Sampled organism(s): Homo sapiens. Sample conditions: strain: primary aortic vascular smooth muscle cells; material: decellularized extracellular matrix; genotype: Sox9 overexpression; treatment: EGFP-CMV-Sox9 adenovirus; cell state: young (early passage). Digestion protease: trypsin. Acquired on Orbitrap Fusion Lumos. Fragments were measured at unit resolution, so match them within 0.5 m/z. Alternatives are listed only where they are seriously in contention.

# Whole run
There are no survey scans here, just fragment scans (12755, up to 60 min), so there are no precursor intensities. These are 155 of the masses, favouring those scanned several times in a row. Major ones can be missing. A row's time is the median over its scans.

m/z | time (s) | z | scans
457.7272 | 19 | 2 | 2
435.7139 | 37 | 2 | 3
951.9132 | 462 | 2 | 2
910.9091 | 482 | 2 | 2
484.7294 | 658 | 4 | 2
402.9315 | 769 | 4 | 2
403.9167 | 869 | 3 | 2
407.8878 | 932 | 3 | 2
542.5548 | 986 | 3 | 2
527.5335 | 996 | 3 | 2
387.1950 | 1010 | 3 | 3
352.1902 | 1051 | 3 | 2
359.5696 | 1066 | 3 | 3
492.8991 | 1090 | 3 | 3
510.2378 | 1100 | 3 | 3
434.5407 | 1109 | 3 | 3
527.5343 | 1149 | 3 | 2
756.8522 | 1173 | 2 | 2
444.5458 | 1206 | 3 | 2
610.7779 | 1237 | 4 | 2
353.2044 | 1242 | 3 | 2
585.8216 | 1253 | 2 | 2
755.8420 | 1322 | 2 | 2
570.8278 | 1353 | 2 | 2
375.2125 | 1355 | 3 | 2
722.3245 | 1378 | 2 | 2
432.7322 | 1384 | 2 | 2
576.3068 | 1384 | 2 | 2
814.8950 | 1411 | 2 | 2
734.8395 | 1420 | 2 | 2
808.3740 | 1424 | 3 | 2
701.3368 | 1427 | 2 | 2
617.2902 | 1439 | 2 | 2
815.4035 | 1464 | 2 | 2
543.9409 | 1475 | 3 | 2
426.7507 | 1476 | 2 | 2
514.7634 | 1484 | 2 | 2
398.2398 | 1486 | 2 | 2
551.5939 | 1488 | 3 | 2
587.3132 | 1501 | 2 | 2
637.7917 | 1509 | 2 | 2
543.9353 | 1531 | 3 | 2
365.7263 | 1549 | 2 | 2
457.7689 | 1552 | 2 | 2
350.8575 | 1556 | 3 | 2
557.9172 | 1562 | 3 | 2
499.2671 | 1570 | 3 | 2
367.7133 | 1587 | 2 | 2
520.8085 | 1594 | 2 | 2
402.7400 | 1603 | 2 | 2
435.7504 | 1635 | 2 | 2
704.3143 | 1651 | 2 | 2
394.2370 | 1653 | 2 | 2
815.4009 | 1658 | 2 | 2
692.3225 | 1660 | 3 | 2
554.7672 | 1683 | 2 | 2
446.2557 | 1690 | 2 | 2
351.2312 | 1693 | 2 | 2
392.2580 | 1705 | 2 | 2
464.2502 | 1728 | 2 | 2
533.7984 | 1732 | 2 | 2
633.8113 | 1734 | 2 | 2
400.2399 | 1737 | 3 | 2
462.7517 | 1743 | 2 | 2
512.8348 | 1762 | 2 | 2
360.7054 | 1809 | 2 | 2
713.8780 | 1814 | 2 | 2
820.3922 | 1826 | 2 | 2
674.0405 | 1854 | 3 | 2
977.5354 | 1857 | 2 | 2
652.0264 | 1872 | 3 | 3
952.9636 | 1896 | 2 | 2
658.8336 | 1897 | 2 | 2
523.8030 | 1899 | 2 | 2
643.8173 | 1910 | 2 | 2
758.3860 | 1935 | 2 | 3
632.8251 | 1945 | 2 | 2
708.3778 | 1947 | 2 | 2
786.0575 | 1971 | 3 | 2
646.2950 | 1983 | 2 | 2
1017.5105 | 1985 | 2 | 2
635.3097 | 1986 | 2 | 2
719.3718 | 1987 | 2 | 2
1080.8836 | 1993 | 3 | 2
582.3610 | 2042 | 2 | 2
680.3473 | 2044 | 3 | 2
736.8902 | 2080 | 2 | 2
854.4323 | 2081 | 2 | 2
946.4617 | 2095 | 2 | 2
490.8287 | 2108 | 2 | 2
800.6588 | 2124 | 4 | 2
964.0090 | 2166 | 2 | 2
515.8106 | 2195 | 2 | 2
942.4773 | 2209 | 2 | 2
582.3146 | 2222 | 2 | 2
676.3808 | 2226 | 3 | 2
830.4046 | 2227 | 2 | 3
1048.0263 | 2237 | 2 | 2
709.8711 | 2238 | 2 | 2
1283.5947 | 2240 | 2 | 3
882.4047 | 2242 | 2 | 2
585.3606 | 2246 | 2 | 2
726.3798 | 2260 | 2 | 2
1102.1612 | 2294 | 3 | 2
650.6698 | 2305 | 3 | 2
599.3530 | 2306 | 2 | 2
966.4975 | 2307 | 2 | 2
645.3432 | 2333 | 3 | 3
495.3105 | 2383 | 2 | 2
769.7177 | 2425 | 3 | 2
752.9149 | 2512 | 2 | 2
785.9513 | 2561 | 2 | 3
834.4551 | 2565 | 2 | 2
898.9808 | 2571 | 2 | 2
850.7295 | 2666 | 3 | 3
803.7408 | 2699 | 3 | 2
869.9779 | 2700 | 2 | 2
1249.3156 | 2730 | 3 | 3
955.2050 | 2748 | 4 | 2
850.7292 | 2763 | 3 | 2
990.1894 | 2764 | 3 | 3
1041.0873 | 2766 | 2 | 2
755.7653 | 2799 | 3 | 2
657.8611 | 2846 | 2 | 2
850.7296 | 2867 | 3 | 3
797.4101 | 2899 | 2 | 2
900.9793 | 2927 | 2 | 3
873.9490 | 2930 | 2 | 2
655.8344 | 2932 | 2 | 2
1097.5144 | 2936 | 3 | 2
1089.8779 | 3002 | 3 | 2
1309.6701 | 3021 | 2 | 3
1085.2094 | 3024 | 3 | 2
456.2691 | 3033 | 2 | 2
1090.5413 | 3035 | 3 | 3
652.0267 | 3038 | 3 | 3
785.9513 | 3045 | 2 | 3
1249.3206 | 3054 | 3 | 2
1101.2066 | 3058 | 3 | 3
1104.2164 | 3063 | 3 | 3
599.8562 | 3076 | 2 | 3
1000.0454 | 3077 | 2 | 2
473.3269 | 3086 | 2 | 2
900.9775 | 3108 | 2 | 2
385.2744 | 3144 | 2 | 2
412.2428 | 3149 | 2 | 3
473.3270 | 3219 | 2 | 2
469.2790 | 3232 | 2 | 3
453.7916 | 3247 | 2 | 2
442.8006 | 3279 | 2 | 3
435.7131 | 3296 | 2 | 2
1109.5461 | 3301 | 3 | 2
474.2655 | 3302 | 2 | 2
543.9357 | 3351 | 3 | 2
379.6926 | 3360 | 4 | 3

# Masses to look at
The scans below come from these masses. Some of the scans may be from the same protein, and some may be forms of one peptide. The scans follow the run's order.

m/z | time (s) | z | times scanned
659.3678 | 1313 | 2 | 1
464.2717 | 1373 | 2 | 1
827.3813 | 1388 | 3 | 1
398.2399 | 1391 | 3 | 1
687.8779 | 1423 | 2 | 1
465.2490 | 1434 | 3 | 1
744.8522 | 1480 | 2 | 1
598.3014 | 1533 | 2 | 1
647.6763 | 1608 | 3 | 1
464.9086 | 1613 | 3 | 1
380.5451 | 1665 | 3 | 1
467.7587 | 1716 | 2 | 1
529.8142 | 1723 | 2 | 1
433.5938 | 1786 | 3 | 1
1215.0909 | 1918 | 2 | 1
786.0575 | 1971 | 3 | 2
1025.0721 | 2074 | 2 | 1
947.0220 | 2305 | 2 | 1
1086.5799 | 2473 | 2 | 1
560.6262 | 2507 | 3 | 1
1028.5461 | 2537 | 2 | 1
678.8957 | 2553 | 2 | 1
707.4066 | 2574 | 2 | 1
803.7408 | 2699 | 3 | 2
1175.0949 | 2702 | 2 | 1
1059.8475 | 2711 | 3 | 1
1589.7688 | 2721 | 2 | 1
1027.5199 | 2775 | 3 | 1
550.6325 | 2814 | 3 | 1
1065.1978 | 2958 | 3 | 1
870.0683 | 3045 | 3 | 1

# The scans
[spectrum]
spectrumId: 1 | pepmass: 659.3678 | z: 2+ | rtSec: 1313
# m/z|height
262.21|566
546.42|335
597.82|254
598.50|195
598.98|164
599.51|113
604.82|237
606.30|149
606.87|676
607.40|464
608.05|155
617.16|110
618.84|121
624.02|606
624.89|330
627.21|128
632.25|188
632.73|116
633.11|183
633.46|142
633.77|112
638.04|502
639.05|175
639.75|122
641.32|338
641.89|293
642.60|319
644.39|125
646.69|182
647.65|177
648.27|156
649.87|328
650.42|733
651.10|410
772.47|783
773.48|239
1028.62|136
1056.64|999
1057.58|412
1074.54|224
Ions assigned: 262.21 y2 | 546.42 b4 | 650.42 parent-H2O^2 | 772.47 y8 | 773.48 y8 isotope | 1028.62 a10 | 1056.64 b10 | 1057.58 b10 isotope | 1074.54 y10-NH3
Peptide candidates: {"IIYRPVAGGESR": 0.60}
From: Collagen alpha-1(XII) chain (COL12A1, Q99715), if the peptide is right

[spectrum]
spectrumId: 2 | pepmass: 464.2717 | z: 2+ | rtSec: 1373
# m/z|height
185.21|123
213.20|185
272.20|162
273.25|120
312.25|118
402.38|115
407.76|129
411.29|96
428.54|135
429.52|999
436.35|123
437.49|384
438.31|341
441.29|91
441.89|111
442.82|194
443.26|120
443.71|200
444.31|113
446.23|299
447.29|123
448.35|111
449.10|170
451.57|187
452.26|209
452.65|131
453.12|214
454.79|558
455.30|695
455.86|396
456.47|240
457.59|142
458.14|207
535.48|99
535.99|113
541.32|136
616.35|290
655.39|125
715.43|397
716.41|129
Ions assigned: 312.25 y2 | 455.30 parent-H2O^2 | 541.32 y4 | 616.35 b6
Peptide candidates: {"SSVLTKHR": 0.45, "LVGGQAGLGR": 0.15}
More than one sequence is compatible with the scan.
From: Zinc finger protein with KRAB and SCAN domains 2 (ZKSCAN2, Q63HK3), if the peptide is right

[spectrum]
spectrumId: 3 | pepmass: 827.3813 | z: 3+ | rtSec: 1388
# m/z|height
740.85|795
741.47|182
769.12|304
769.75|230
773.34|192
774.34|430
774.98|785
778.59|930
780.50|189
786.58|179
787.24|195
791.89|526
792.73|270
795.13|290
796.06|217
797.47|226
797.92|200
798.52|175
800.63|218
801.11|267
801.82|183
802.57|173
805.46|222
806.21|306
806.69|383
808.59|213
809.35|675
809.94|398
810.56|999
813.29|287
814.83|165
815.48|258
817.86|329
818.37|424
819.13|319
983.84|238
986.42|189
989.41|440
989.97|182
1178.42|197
Ions assigned: 740.85 b19^3 | 778.59 b20^3 | 797.47 y13^2 | 986.42 b9
Peptide candidates: {"TVETRDGQVINETSQH[+57.0215]HDDLE": 0.05, "TVETRDGQVINETSQHH[+57.0215]DDLE": 0.05, "TVETRDGQVINETSQHHD[+57.0215]DLE": 0.05, "TVETRDGQVINETSQHHDD[+57.0215]LE": 0.05}
The peaks do not settle the modification site.
From: Vimentin (VIM, P08670), if the peptide is right

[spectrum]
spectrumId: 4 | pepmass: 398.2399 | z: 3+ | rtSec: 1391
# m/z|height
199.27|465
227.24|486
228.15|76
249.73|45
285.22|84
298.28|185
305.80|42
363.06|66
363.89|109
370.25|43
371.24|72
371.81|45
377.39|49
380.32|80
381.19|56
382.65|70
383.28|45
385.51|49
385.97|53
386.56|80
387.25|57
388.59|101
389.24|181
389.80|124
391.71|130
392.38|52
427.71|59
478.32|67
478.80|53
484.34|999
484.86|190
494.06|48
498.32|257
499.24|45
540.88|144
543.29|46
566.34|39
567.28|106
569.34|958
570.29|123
Ions assigned: 199.27 y3^2 | 285.22 b5^2 | 370.25 b3 | 389.80 b7-H2O^2 | 498.32 b4 | 499.24 b4 isotope | 569.34 b5 | 570.29 b5 isotope
Peptide candidates: {"KLKQAINYSK": 0.80}
From: E3 SUMO-protein ligase ZNF451 (ZNF451, Q9Y4E5), if the peptide is right

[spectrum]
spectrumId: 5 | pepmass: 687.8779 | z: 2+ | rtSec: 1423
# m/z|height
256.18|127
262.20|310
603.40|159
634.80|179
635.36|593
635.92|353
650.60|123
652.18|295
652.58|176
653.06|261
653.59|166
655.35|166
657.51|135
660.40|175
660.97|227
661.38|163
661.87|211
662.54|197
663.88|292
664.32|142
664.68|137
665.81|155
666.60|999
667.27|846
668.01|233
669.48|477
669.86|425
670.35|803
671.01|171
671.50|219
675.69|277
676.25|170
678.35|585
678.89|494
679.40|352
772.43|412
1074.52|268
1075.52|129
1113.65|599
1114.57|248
Ions assigned: 256.18 a2 | 262.20 y2 | 603.40 b4 | 678.89 parent-H2O^2 | 772.43 y8 | 1074.52 y10-NH3 | 1075.52 y10-NH3 isotope | 1113.65 b10 | 1114.57 b10 isotope
Peptide candidates: {"[+57.0215]-IIYRPVAGGESR": 0.35}
From: Collagen alpha-1(XII) chain (COL12A1, Q99715), if the peptide is right

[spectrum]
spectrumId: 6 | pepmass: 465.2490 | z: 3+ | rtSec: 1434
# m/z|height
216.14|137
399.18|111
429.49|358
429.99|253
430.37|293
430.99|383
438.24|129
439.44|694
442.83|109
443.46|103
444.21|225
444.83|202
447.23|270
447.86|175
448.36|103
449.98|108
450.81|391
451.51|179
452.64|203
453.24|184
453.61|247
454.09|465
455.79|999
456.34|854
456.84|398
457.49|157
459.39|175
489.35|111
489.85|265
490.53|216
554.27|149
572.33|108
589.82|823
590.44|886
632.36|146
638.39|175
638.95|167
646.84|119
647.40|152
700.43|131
Ions assigned: 447.23 b8^2 | 459.39 parent-H2O^3
Peptide candidates: {"EAQKFDSSLGALK": 0.65, "SSEFENKQALLK": 0.15}
More than one sequence is compatible with the scan.
From: Centromere-associated protein E (CENPE, Q02224), if the peptide is right

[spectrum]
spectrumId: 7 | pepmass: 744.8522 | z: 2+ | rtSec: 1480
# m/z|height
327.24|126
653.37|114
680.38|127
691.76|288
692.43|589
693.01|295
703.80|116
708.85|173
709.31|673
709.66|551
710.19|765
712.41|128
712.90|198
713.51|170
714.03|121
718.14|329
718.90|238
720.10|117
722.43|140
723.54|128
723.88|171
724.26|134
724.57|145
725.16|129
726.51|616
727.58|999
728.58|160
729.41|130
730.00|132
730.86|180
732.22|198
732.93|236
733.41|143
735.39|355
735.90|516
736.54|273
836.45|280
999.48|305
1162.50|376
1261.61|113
Ions assigned: 327.24 b3 | 653.37 b5 | 722.43 y6 | 735.90 parent-H2O^2 | 836.45 y7 | 999.48 y8 | 1162.50 y9 | 1261.61 y10
Peptide candidates: {"INVYYNE[+57.0215]SSSQK": 0.35}
From: Tubulin beta-6 chain (TUBB6, Q9BUF5), if the peptide is right

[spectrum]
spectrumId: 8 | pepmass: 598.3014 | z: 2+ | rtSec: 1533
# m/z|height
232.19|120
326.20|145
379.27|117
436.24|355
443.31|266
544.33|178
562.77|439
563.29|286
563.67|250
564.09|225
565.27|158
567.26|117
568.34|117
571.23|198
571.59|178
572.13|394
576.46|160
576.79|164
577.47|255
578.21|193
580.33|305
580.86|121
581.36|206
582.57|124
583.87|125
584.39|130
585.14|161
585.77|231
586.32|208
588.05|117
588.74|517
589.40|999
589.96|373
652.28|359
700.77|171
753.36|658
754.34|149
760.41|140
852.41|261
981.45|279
Ions assigned: none
Peptide candidates: unknown

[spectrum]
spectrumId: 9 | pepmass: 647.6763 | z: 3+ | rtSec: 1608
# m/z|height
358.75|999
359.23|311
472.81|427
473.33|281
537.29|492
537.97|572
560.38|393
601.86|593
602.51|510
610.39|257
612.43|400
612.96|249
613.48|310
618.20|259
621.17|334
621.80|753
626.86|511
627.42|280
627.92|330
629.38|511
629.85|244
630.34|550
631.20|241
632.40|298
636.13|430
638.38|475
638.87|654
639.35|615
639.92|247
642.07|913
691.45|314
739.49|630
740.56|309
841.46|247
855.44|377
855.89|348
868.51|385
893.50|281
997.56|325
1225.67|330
Ions assigned: 358.75 y8^3 or y5^2 | 472.81 y7^2 | 537.29 y8^2 | 560.38 y4 | 601.86 y9^2 | 610.39 b5 | 642.07 parent-H2O^3 | 691.45 b11^2 | 739.49 b6 | 740.56 b6 isotope | 868.51 b7 | 997.56 b8 | 1225.67 b10
Peptide candidates: {"RIQLVEEELDRAQE[+57.0215]R": 0.25}
From: Tropomyosin alpha-4 chain (TPM4, P67936) (or a close relative), if the peptide is right

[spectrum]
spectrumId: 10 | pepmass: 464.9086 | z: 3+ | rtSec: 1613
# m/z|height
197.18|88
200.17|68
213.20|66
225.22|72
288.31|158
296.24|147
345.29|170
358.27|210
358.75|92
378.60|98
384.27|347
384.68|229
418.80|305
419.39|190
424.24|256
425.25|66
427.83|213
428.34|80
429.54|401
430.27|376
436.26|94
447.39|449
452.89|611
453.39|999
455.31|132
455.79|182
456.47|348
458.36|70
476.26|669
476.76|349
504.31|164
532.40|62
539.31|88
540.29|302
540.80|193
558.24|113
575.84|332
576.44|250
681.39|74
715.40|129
Ions assigned: 288.31 y2 | 296.24 b3-H2O | 428.34 y4-H2O | 430.27 y9^2 | 540.29 y11^2
Peptide candidates: {"LAEYGAASPSSAIR": 0.90}
From: Homeobox protein Hox-D1 (HOXD1, Q9GZZ0)

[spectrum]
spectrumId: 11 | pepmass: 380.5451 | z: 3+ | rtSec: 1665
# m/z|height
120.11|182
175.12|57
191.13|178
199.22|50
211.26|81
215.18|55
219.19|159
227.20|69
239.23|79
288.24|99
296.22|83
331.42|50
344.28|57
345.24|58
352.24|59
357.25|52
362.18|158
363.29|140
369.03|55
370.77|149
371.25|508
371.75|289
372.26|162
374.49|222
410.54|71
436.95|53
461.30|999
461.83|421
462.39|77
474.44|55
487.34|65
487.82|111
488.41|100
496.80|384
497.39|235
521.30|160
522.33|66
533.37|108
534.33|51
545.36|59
Ions assigned: 120.11 Imm-F | 175.12 y1 | 191.13 a2 | 219.19 b2 | 344.28 y6^2 | 461.30 y8^2
Peptide candidates: {"AFFSPSSLKR": 0.90}
From: Zinc finger protein 878 (ZNF878, C9JN71)

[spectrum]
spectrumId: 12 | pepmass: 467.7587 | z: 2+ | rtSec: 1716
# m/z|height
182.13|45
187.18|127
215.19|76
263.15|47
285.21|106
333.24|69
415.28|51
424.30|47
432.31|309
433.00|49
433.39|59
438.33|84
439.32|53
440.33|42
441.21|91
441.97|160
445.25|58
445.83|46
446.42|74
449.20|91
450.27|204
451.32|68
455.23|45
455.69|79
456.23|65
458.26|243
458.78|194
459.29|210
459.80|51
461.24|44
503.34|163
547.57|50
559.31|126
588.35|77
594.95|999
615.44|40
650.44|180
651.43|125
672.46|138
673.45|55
Ions assigned: 285.21 b2 | 333.24 y3 | 432.31 y4 or b3 | 458.78 parent-H2O^2 | 503.34 y5 or b4 | 650.44 y6 | 673.45 b6
Peptide candidates: {"[+57.0215]-LNFAVASR": 0.70}
From: Protein disulfide-isomerase A3 (PDIA3, P30101), if the peptide is right

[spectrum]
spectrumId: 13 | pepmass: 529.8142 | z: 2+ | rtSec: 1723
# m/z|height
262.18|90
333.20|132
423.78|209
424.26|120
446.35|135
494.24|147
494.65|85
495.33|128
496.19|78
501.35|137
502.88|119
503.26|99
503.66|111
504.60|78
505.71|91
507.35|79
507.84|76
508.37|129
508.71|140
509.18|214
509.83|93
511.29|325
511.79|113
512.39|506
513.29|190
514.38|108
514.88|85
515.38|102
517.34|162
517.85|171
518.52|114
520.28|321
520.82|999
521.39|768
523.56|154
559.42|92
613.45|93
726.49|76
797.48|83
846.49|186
Ions assigned: 262.18 y2 | 333.20 y3 | 423.78 y7^2 | 446.35 y4 | 520.82 parent-H2O^2 | 559.42 y5 | 613.45 b5 | 726.49 b6 | 797.48 b7 | 846.49 y7
Peptide candidates: {"VLTE[+57.0215]IIASR": 0.70}
From: Annexin A5 (ANXA5, P08758), if the peptide is right

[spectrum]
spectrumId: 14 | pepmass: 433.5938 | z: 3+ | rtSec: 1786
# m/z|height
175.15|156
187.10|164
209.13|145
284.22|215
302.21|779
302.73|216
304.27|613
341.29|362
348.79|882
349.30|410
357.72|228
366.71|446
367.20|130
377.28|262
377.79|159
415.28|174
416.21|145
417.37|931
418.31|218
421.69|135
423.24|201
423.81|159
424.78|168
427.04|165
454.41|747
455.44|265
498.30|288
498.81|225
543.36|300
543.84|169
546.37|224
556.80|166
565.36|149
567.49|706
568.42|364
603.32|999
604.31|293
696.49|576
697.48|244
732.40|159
Ions assigned: 175.15 y1 | 284.22 b5^2 | 302.21 y5^2 | 304.27 y2 | 341.29 b3 | 348.79 b6^2 | 366.71 y6^2 | 377.28 b7^2 | 417.37 y3 | 418.31 y3 isotope | 423.24 y7^2 | 454.41 b4 | 455.44 b4 isotope | 498.30 b9^2 | 546.37 y4 | 567.49 b5 | 603.32 y5 | 604.31 y5 isotope | 696.49 b6 | 697.48 b6 isotope | 732.40 y6
Peptide candidates: {"KLVILEGELER": 0.99}
From: Tropomyosin alpha-4 chain (TPM4, P67936) (or a close relative)

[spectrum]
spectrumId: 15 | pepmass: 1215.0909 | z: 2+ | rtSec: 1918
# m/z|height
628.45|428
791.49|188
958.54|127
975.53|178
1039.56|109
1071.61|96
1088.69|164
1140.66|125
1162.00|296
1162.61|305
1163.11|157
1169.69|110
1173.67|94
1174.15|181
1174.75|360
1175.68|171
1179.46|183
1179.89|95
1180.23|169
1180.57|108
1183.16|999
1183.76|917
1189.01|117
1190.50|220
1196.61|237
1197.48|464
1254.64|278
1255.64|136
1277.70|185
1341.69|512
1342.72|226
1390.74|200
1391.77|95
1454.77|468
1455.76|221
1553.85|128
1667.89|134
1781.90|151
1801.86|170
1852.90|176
Ions assigned: 628.45 y6 | 791.49 y7 | 958.54 b8-NH3 | 975.53 b8 | 1039.56 y9 | 1071.61 b9-NH3 | 1088.69 b9 | 1140.66 y10 | 1175.68 b10 | 1197.48 y11 | 1254.64 y12 | 1255.64 y12 isotope | 1341.69 y13 | 1342.72 y13 isotope | 1390.74 b13 | 1391.77 b13 isotope | 1454.77 y14 | 1455.76 y14 isotope | 1553.85 y15 | 1667.89 y16 | 1781.90 y17 | 1801.86 b16 | 1852.90 y18
Peptide candidates: {"[+57.0215]-KDLYANNVLSGGTTM[+15.9949]YPGIADR": 0.55, "KD[+57.0215]LYANNVLSGGTTM[+15.9949]YPGIADR": 0.10, "K[+57.0215]DLYANNVLSGGTTM[+15.9949]YPGIADR": 0.05}
The peaks do not settle the modification site.
From: Actin, aortic smooth muscle (ACTA2, P62736) (or a close relative), if the peptide is right

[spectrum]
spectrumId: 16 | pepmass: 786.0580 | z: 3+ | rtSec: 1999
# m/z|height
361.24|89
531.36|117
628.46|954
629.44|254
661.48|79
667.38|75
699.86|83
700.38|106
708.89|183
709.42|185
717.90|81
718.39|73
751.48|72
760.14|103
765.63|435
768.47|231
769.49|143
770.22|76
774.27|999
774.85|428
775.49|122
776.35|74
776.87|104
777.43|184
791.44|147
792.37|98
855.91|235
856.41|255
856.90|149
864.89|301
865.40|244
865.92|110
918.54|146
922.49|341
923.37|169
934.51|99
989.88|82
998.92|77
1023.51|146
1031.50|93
Ions assigned: 361.24 y3 | 531.36 y5 | 628.46 y6 | 629.44 y6 isotope | 667.38 b13^2 | 708.89 b14-H2O^2 | 717.90 b14^2 | 791.44 y7 | 792.37 y7 isotope | 855.91 b16-H2O^2 | 864.89 b16^2 | 918.54 b8 | 922.49 y8 | 923.37 y8 isotope | 998.92 b19^2 | 1023.51 y9 | 1031.50 b9
Peptide candidates: {"KDLYANNVLSGGTTMYPGIADR": 0.90}
From: Actin, aortic smooth muscle (ACTA2, P62736) (or a close relative)

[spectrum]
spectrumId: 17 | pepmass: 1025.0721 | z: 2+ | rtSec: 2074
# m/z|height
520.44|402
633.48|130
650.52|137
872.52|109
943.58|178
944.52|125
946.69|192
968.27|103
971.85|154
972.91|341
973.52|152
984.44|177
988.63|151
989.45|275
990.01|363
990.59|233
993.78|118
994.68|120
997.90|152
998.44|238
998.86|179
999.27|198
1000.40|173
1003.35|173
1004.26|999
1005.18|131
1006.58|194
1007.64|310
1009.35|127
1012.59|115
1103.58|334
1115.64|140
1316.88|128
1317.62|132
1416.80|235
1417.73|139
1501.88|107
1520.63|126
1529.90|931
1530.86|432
Ions assigned: 520.44 y4 | 633.48 y5 | 946.69 y8 | 988.63 b8 | 1103.58 b9 | 1317.62 b11 | 1416.80 b12 | 1417.73 b12 isotope | 1501.88 a13 | 1529.90 b13 | 1530.86 b13 isotope
Peptide candidates: {"RLQPQTTYDITVLPIYK": 0.90}
From: Collagen alpha-1(XII) chain (COL12A1, Q99715)

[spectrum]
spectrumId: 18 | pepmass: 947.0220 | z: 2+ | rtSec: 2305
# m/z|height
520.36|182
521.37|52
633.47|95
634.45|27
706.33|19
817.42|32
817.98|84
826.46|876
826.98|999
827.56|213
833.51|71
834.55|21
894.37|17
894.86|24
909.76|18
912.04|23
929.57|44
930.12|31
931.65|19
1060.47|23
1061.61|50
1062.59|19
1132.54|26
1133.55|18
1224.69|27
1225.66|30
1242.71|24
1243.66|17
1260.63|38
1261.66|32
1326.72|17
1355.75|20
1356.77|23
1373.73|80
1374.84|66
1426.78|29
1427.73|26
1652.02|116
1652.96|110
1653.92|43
Compared with scan 17, this peptide measures about 156.10 Da lighter. Shared peaks include that scan's y4 and y5. Moved by the same mass: that scan's b12 to 1260.63 (b11 here), b13 to 1373.73 (b12 here).
Ions assigned: 520.36 y4 | 521.37 y4 isotope | 633.47 y5 | 634.45 y5 isotope | 817.42 y14-H2O^2 | 826.46 y14^2 | 833.51 y7 | 834.55 y7 isotope | 1060.47 b9 | 1061.61 y9 | 1062.59 y9 isotope | 1224.69 y10 | 1242.71 b11-H2O | 1260.63 b11 | 1261.66 b11 isotope | 1355.75 b12-H2O | 1356.77 b12-NH3 | 1373.73 b12 | 1374.84 b12 isotope | 1426.78 y12 | 1427.73 y12 isotope | 1652.02 y14 | 1652.96 y14 isotope
Peptide candidates: {"LQPQTTYDITVLPIYK": 0.90}
From: Collagen alpha-1(XII) chain (COL12A1, Q99715)

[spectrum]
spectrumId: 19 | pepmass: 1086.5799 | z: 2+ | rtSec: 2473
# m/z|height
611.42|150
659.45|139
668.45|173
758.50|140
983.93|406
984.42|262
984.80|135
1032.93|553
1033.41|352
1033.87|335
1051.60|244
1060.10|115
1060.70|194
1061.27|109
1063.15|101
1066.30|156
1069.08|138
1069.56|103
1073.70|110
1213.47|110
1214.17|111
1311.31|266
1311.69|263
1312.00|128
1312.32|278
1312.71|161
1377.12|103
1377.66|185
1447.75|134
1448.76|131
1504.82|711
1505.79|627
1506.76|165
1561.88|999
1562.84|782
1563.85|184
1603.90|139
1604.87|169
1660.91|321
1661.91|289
Ions assigned: 611.42 b6 | 659.45 y5 | 668.45 b7 | 758.50 y6 | 1504.82 y12 | 1505.79 y12 isotope | 1561.88 y13 | 1562.84 y13 isotope | 1660.91 y14 | 1661.91 y14 isotope
Peptide candidates: {"LGELVVGPYD[+57.0215]NTVVLEELR": 0.35}
From: Collagen alpha-1(XII) chain (COL12A1, Q99715), if the peptide is right

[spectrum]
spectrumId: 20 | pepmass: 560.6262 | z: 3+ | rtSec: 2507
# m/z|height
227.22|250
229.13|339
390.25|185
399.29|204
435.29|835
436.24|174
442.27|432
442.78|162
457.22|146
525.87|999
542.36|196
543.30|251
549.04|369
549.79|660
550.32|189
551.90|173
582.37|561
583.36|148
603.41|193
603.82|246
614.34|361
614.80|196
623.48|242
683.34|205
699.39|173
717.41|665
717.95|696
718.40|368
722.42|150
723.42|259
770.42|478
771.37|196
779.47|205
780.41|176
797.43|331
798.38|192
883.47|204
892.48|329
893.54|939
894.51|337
Ions assigned: 229.13 b2 | 399.29 y6^2 | 435.29 y3 | 436.24 y3 isotope | 442.27 b8^2 | 457.22 b4 | 542.36 a5 | 549.79 b10^2 | 582.37 y4 | 583.36 y4 isotope | 603.41 y10-H2O^2 | 614.34 b11-H2O^2 | 623.48 b11^2 | 683.34 y5 | 699.39 b6 | 770.42 b7 | 771.37 b7 isotope | 779.47 y6-H2O | 797.43 y6 | 798.38 y6 isotope | 883.47 b8
Peptide candidates: {"VEDIIEAINTFPYR": 0.99}
From: Collagen alpha-1(XII) chain (COL12A1, Q99715)

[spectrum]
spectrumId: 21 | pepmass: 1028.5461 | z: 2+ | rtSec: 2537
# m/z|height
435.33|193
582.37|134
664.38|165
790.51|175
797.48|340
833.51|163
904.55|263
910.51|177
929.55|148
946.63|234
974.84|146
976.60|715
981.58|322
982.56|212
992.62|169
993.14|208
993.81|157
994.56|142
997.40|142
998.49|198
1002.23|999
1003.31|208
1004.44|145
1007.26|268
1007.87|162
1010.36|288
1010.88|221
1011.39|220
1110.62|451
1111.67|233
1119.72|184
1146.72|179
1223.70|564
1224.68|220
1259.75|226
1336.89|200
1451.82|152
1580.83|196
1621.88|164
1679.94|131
Against scan 20, the neutral mass is about 376.22 Da heavier. Recurring here: scan 20's y3, y4 and y6. Shifted by that mass: scan 20's b4 to 833.51 (b7 here), b7 to 1146.72 (b10 here), b8 to 1259.75 (b11 here).
Ions assigned: 435.33 y3 | 582.37 y4 | 797.48 y6 | 833.51 b7 | 904.55 y15^2 | 910.51 y7 | 929.55 b8-NH3 | 946.63 b8 | 981.58 y8 | 982.56 y8 isotope | 1110.62 y9 | 1111.67 y9 isotope | 1146.72 b10 | 1223.70 y10 | 1224.68 y10 isotope | 1259.75 b11 | 1336.89 y11 | 1451.82 y12 | 1580.83 y13 | 1621.88 b14 | 1679.94 y14
Peptide candidates: {"FTKVEDIIEAINTFPYR": 0.99}
From: Collagen alpha-1(XII) chain (COL12A1, Q99715)

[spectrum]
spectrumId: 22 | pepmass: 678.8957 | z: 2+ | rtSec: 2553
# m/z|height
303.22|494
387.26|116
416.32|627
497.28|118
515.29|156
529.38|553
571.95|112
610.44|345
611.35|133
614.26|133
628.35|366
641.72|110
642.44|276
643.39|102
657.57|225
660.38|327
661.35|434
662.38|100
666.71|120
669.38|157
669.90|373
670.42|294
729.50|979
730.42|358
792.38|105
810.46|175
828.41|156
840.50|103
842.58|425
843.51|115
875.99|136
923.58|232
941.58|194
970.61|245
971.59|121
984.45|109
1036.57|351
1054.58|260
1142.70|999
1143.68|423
Ions assigned: 303.22 y3 | 387.26 b4 | 416.32 y4 | 497.28 b5-H2O | 515.29 b5 | 529.38 y5 | 571.95 y11^2 | 610.44 b6-H2O | 628.35 b6 | 642.44 y6 | 643.39 y6 isotope | 669.90 parent-H2O^2 | 729.50 y7 | 730.42 y7 isotope | 810.46 b8-H2O | 828.41 b8 | 842.58 y8 | 843.51 y8 isotope | 923.58 b9-H2O | 941.58 b9 | 970.61 y9 | 971.59 y9 isotope | 1054.58 b10 | 1142.70 y11 | 1143.68 y11 isotope
Peptide candidates: {"TLGDQLSLLLGAR": 0.99}
From: C-type mannose receptor 2 (MRC2, Q9UBG0)

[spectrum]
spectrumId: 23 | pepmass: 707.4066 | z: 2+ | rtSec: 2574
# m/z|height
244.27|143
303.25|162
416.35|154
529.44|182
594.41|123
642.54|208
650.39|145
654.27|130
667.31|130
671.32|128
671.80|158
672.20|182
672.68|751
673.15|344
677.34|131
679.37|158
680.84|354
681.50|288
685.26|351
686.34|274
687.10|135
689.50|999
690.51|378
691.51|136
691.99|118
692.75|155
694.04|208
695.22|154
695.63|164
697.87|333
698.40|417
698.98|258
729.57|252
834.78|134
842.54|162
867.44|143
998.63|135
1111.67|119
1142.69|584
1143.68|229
Relative to scan 22, the neutral mass is about 57.02 Da heavier. Shared peaks include that scan's y3, y4, y5, y6, y7, y8 and y11. Shifted by that mass: that scan's b9 to 998.63, b10 to 1111.67.
Ions assigned: 244.27 a2 | 303.25 y3 | 416.35 y4 | 529.44 y5 | 642.54 y6 | 667.31 b6-H2O | 698.40 parent-H2O^2 | 729.57 y7 | 842.54 y8 | 867.44 b8-H2O | 998.63 b9 | 1111.67 b10 | 1142.69 y11 | 1143.68 y11 isotope
Peptide candidates: {"[+57.0215]-TLGDQLSLLLGAR": 0.65}
From: C-type mannose receptor 2 (MRC2, Q9UBG0), if the peptide is right

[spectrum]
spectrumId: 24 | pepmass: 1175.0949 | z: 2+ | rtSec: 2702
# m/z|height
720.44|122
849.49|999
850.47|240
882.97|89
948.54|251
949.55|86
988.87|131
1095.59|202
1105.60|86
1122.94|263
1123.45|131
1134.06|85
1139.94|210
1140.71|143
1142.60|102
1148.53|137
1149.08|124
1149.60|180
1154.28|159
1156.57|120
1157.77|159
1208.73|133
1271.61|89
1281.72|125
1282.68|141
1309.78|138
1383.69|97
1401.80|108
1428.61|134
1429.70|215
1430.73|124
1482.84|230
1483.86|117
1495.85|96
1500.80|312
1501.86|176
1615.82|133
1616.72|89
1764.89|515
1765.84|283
Ions assigned: 849.49 y7 | 850.47 y7 isotope | 882.97 y15^2 | 948.54 y8 | 949.55 y8 isotope | 1095.59 y9 | 1208.73 y10 | 1309.78 y11 | 1383.69 b12-H2O | 1401.80 b12 | 1482.84 b13-H2O | 1483.86 b13-H2O isotope | 1495.85 y12 | 1500.80 b13 | 1501.86 b13 isotope | 1764.89 y15 | 1765.84 y15 isotope
Peptide candidates: {"ELLTQPGDWTLFVPTND[+57.0215]AFK": 0.35}
From: Periostin (POSTN, Q15063), if the peptide is right

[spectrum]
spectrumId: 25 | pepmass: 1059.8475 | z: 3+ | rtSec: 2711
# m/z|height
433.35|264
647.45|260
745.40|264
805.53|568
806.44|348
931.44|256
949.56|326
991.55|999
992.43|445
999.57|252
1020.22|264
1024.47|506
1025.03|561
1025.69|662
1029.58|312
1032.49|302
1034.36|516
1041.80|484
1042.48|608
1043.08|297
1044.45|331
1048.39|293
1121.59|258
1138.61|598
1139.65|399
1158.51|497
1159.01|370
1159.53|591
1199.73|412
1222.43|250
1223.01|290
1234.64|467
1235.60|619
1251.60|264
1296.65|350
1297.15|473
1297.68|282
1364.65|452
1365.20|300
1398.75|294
Ions assigned: 433.35 y3 | 647.45 y5 | 745.40 b7-H2O | 805.53 y7 | 806.44 y7 isotope | 931.44 b9-H2O | 949.56 b9 | 991.55 y9 | 992.43 y9 isotope | 1020.22 y20-H2O^2 | 1121.59 b11 | 1138.61 y10 | 1139.65 y10 isotope | 1234.64 b12 | 1251.60 y11
Peptide candidates: {"EGTQYALSVTALYASGAGDALFGEGTTLEER": 0.90}
From: Collagen alpha-1(XII) chain (COL12A1, Q99715)

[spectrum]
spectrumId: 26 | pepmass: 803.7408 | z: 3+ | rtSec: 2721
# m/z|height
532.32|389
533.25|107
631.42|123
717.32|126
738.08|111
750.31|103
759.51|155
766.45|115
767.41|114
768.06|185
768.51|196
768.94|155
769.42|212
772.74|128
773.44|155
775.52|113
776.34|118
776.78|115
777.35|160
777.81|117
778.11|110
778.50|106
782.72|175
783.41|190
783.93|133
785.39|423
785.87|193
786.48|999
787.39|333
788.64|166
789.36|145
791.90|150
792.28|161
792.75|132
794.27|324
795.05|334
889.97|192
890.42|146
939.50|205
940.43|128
Ions assigned: none
Peptide candidates: no reliable match

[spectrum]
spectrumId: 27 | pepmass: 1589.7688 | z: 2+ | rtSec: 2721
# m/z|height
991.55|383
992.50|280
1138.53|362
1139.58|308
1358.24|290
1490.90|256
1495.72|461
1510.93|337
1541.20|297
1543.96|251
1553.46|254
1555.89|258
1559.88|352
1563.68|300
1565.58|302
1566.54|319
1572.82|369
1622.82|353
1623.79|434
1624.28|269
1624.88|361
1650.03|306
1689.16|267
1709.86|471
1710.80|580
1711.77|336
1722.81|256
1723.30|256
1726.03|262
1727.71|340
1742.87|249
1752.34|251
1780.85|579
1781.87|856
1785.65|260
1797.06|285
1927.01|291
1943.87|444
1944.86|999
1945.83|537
Ions assigned: 991.55 y9 | 992.50 y9 isotope | 1138.53 y10 | 1139.58 y10 isotope | 1555.89 b15 | 1565.58 y15 | 1566.54 y15 isotope | 1622.82 y16 | 1623.79 y16 isotope | 1709.86 y17 | 1710.80 y17 isotope | 1722.81 b18-H2O | 1780.85 y18 | 1927.01 b20 | 1943.87 y19
Peptide candidates: {"EGTQYALSVTALYASGAGDALFGEGTTLEER via the M+1 peak": 0.90}
From: Collagen alpha-1(XII) chain (COL12A1, Q99715)

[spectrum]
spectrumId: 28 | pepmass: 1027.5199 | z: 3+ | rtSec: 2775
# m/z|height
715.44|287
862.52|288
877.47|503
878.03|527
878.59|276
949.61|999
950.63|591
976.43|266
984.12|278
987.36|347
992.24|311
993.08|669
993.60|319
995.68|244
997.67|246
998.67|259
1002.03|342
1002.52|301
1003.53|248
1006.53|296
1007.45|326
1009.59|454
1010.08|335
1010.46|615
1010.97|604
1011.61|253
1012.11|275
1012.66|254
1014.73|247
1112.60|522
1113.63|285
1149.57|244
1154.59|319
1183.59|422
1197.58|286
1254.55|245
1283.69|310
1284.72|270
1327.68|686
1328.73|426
Ions assigned: 715.44 y6 | 862.52 y7 | 877.47 y16^2 | 949.61 y8 or b18^2 | 1112.60 y9 | 1113.63 y9 isotope | 1183.59 y10 | 1197.58 y22^2 | 1254.55 y11 | 1327.68 b12 or y24^2
Peptide candidates: {"TNDPFIQEVALVTLGNNAAYSFNQNAIR": 0.90}
From: Armadillo repeat-containing X-linked protein 1 (ARMCX1, Q9P291)

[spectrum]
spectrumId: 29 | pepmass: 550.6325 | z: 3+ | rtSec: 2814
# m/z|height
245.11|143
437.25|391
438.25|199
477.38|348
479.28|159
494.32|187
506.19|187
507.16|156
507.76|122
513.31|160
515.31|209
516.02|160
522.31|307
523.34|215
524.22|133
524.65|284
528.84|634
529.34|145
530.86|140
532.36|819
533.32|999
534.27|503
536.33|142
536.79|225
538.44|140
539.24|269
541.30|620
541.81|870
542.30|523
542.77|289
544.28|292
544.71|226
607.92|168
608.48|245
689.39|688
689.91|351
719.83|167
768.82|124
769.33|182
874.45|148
Ions assigned: 437.25 y9^2 | 544.28 y5 | 608.48 y12^2 | 689.91 y13^2
Peptide candidates: {"TLGYVDEAGTVKLAGR": 0.90}
From: Superkiller complex protein 2 (SKIC2, Q15477)

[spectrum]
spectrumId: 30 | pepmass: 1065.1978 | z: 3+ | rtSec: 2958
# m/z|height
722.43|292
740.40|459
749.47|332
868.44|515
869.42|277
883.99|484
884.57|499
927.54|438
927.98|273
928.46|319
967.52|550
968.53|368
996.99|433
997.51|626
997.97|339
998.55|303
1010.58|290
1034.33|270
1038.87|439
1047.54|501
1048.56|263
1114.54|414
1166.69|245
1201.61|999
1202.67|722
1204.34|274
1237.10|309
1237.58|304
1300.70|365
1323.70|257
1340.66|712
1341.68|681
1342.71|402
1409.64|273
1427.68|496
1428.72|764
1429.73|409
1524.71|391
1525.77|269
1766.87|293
Ions assigned: 722.43 b6 | 740.40 y6 | 868.44 y7 | 869.42 y7 isotope | 927.54 y17^2 | 967.52 y8 | 968.53 y8 isotope | 996.99 b19^2 | 1114.54 y9 | 1201.61 y10 | 1202.67 y10 isotope | 1300.70 y11 | 1323.70 b12-NH3 | 1340.66 b12 | 1341.68 b12 isotope | 1409.64 b13-H2O | 1427.68 b13 | 1428.72 y12 | 1429.73 y12 isotope | 1524.71 b14 or b28^2 | 1766.87 y16
Peptide candidates: {"FIFNTVGGFDEISPAGIQVSFVQYSDEVK": 0.90}
From: Collagen alpha-1(XII) chain (COL12A1, Q99715)

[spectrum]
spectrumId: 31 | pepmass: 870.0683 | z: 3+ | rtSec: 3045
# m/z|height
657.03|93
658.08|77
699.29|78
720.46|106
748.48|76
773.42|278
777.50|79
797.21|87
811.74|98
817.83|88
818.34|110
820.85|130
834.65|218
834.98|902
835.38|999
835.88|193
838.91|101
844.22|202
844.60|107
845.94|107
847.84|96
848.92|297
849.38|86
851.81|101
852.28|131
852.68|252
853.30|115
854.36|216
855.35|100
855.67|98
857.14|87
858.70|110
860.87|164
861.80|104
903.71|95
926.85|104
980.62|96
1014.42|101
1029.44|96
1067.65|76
Ions assigned: 699.29 b6-H2O | 854.36 b15^2
Peptide candidates: {"MKLSEKADETVTEMNFSNEYNK": 0.60}
From: Protein TOPAZ1 (TOPAZ1, Q8N9V7), if the peptide is right

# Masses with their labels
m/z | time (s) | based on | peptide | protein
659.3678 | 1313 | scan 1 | IIYRPVAGGESR (uncertain) | COL12A1, if the peptide is right
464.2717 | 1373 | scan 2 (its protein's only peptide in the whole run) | SSVLTKHR (only a guess) | ZKSCAN2, if the peptide is right (rests on one peptide)
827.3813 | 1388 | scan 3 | TVETRDGQVINETSQH[+57.0215]HDDLE (only a guess) | VIM, if the peptide is right
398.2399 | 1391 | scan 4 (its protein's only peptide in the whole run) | KLKQAINYSK (uncertain) | ZNF451, if the peptide is right (rests on one peptide)
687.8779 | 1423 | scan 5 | [+57.0215]-IIYRPVAGGESR (only a guess) | COL12A1, if the peptide is right
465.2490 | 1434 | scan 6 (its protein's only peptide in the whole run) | EAQKFDSSLGALK (uncertain) | CENPE, if the peptide is right (rests on one peptide)
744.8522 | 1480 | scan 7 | INVYYNE[+57.0215]SSSQK (only a guess) | TUBB6, if the peptide is right
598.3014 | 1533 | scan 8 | unlabelled | -
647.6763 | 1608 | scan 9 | RIQLVEEELDRAQE[+57.0215]R (only a guess) | TPM4 (or a close relative), if the peptide is right
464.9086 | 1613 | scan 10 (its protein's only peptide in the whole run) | LAEYGAASPSSAIR | HOXD1 (rests on one peptide)
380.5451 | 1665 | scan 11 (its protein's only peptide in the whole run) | AFFSPSSLKR | ZNF878 (rests on one peptide)
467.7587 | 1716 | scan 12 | [+57.0215]-LNFAVASR (uncertain) | PDIA3, if the peptide is right
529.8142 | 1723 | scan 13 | VLTE[+57.0215]IIASR (uncertain) | ANXA5, if the peptide is right
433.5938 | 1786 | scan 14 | KLVILEGELER | TPM4 (or a close relative)
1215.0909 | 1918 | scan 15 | [+57.0215]-KDLYANNVLSGGTTM[+15.9949]YPGIADR (uncertain) | ACTA2 (or a close relative), if the peptide is right
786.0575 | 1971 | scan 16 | KDLYANNVLSGGTTMYPGIADR | ACTA2 (or a close relative)
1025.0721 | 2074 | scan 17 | RLQPQTTYDITVLPIYK | COL12A1
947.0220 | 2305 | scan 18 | LQPQTTYDITVLPIYK | COL12A1
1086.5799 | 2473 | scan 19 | LGELVVGPYD[+57.0215]NTVVLEELR (only a guess) | COL12A1, if the peptide is right
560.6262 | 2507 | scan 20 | VEDIIEAINTFPYR | COL12A1
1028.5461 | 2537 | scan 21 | FTKVEDIIEAINTFPYR | COL12A1
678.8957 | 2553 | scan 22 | TLGDQLSLLLGAR | MRC2
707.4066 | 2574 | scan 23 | [+57.0215]-TLGDQLSLLLGAR (uncertain) | MRC2, if the peptide is right
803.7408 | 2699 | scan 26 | unlabelled | -
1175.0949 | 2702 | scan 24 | ELLTQPGDWTLFVPTND[+57.0215]AFK (only a guess) | POSTN, if the peptide is right
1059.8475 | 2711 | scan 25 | EGTQYALSVTALYASGAGDALFGEGTTLEER | COL12A1
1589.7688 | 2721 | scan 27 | EGTQYALSVTALYASGAGDALFGEGTTLEER via the M+1 peak | COL12A1
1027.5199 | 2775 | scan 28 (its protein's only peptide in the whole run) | TNDPFIQEVALVTLGNNAAYSFNQNAIR | ARMCX1 (rests on one peptide)
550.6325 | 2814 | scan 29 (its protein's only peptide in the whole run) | TLGYVDEAGTVKLAGR | SKIC2 (rests on one peptide)
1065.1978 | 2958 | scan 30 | FIFNTVGGFDEISPAGIQVSFVQYSDEVK | COL12A1
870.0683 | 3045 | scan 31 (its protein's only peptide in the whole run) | MKLSEKADETVTEMNFSNEYNK (uncertain) | TOPAZ1, if the peptide is right (rests on one peptide)

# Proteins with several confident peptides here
- Scans 17, 18, 20, 21, 25, 27 and 30: 6 peptides of Collagen alpha-1(XII) chain (COL12A1, Q99715). These scans cover residues 497-513, 875-905, 1054-1070 and 2345-2373 of its 3063 residues. Scans 1, 5 and 19 may belong here too.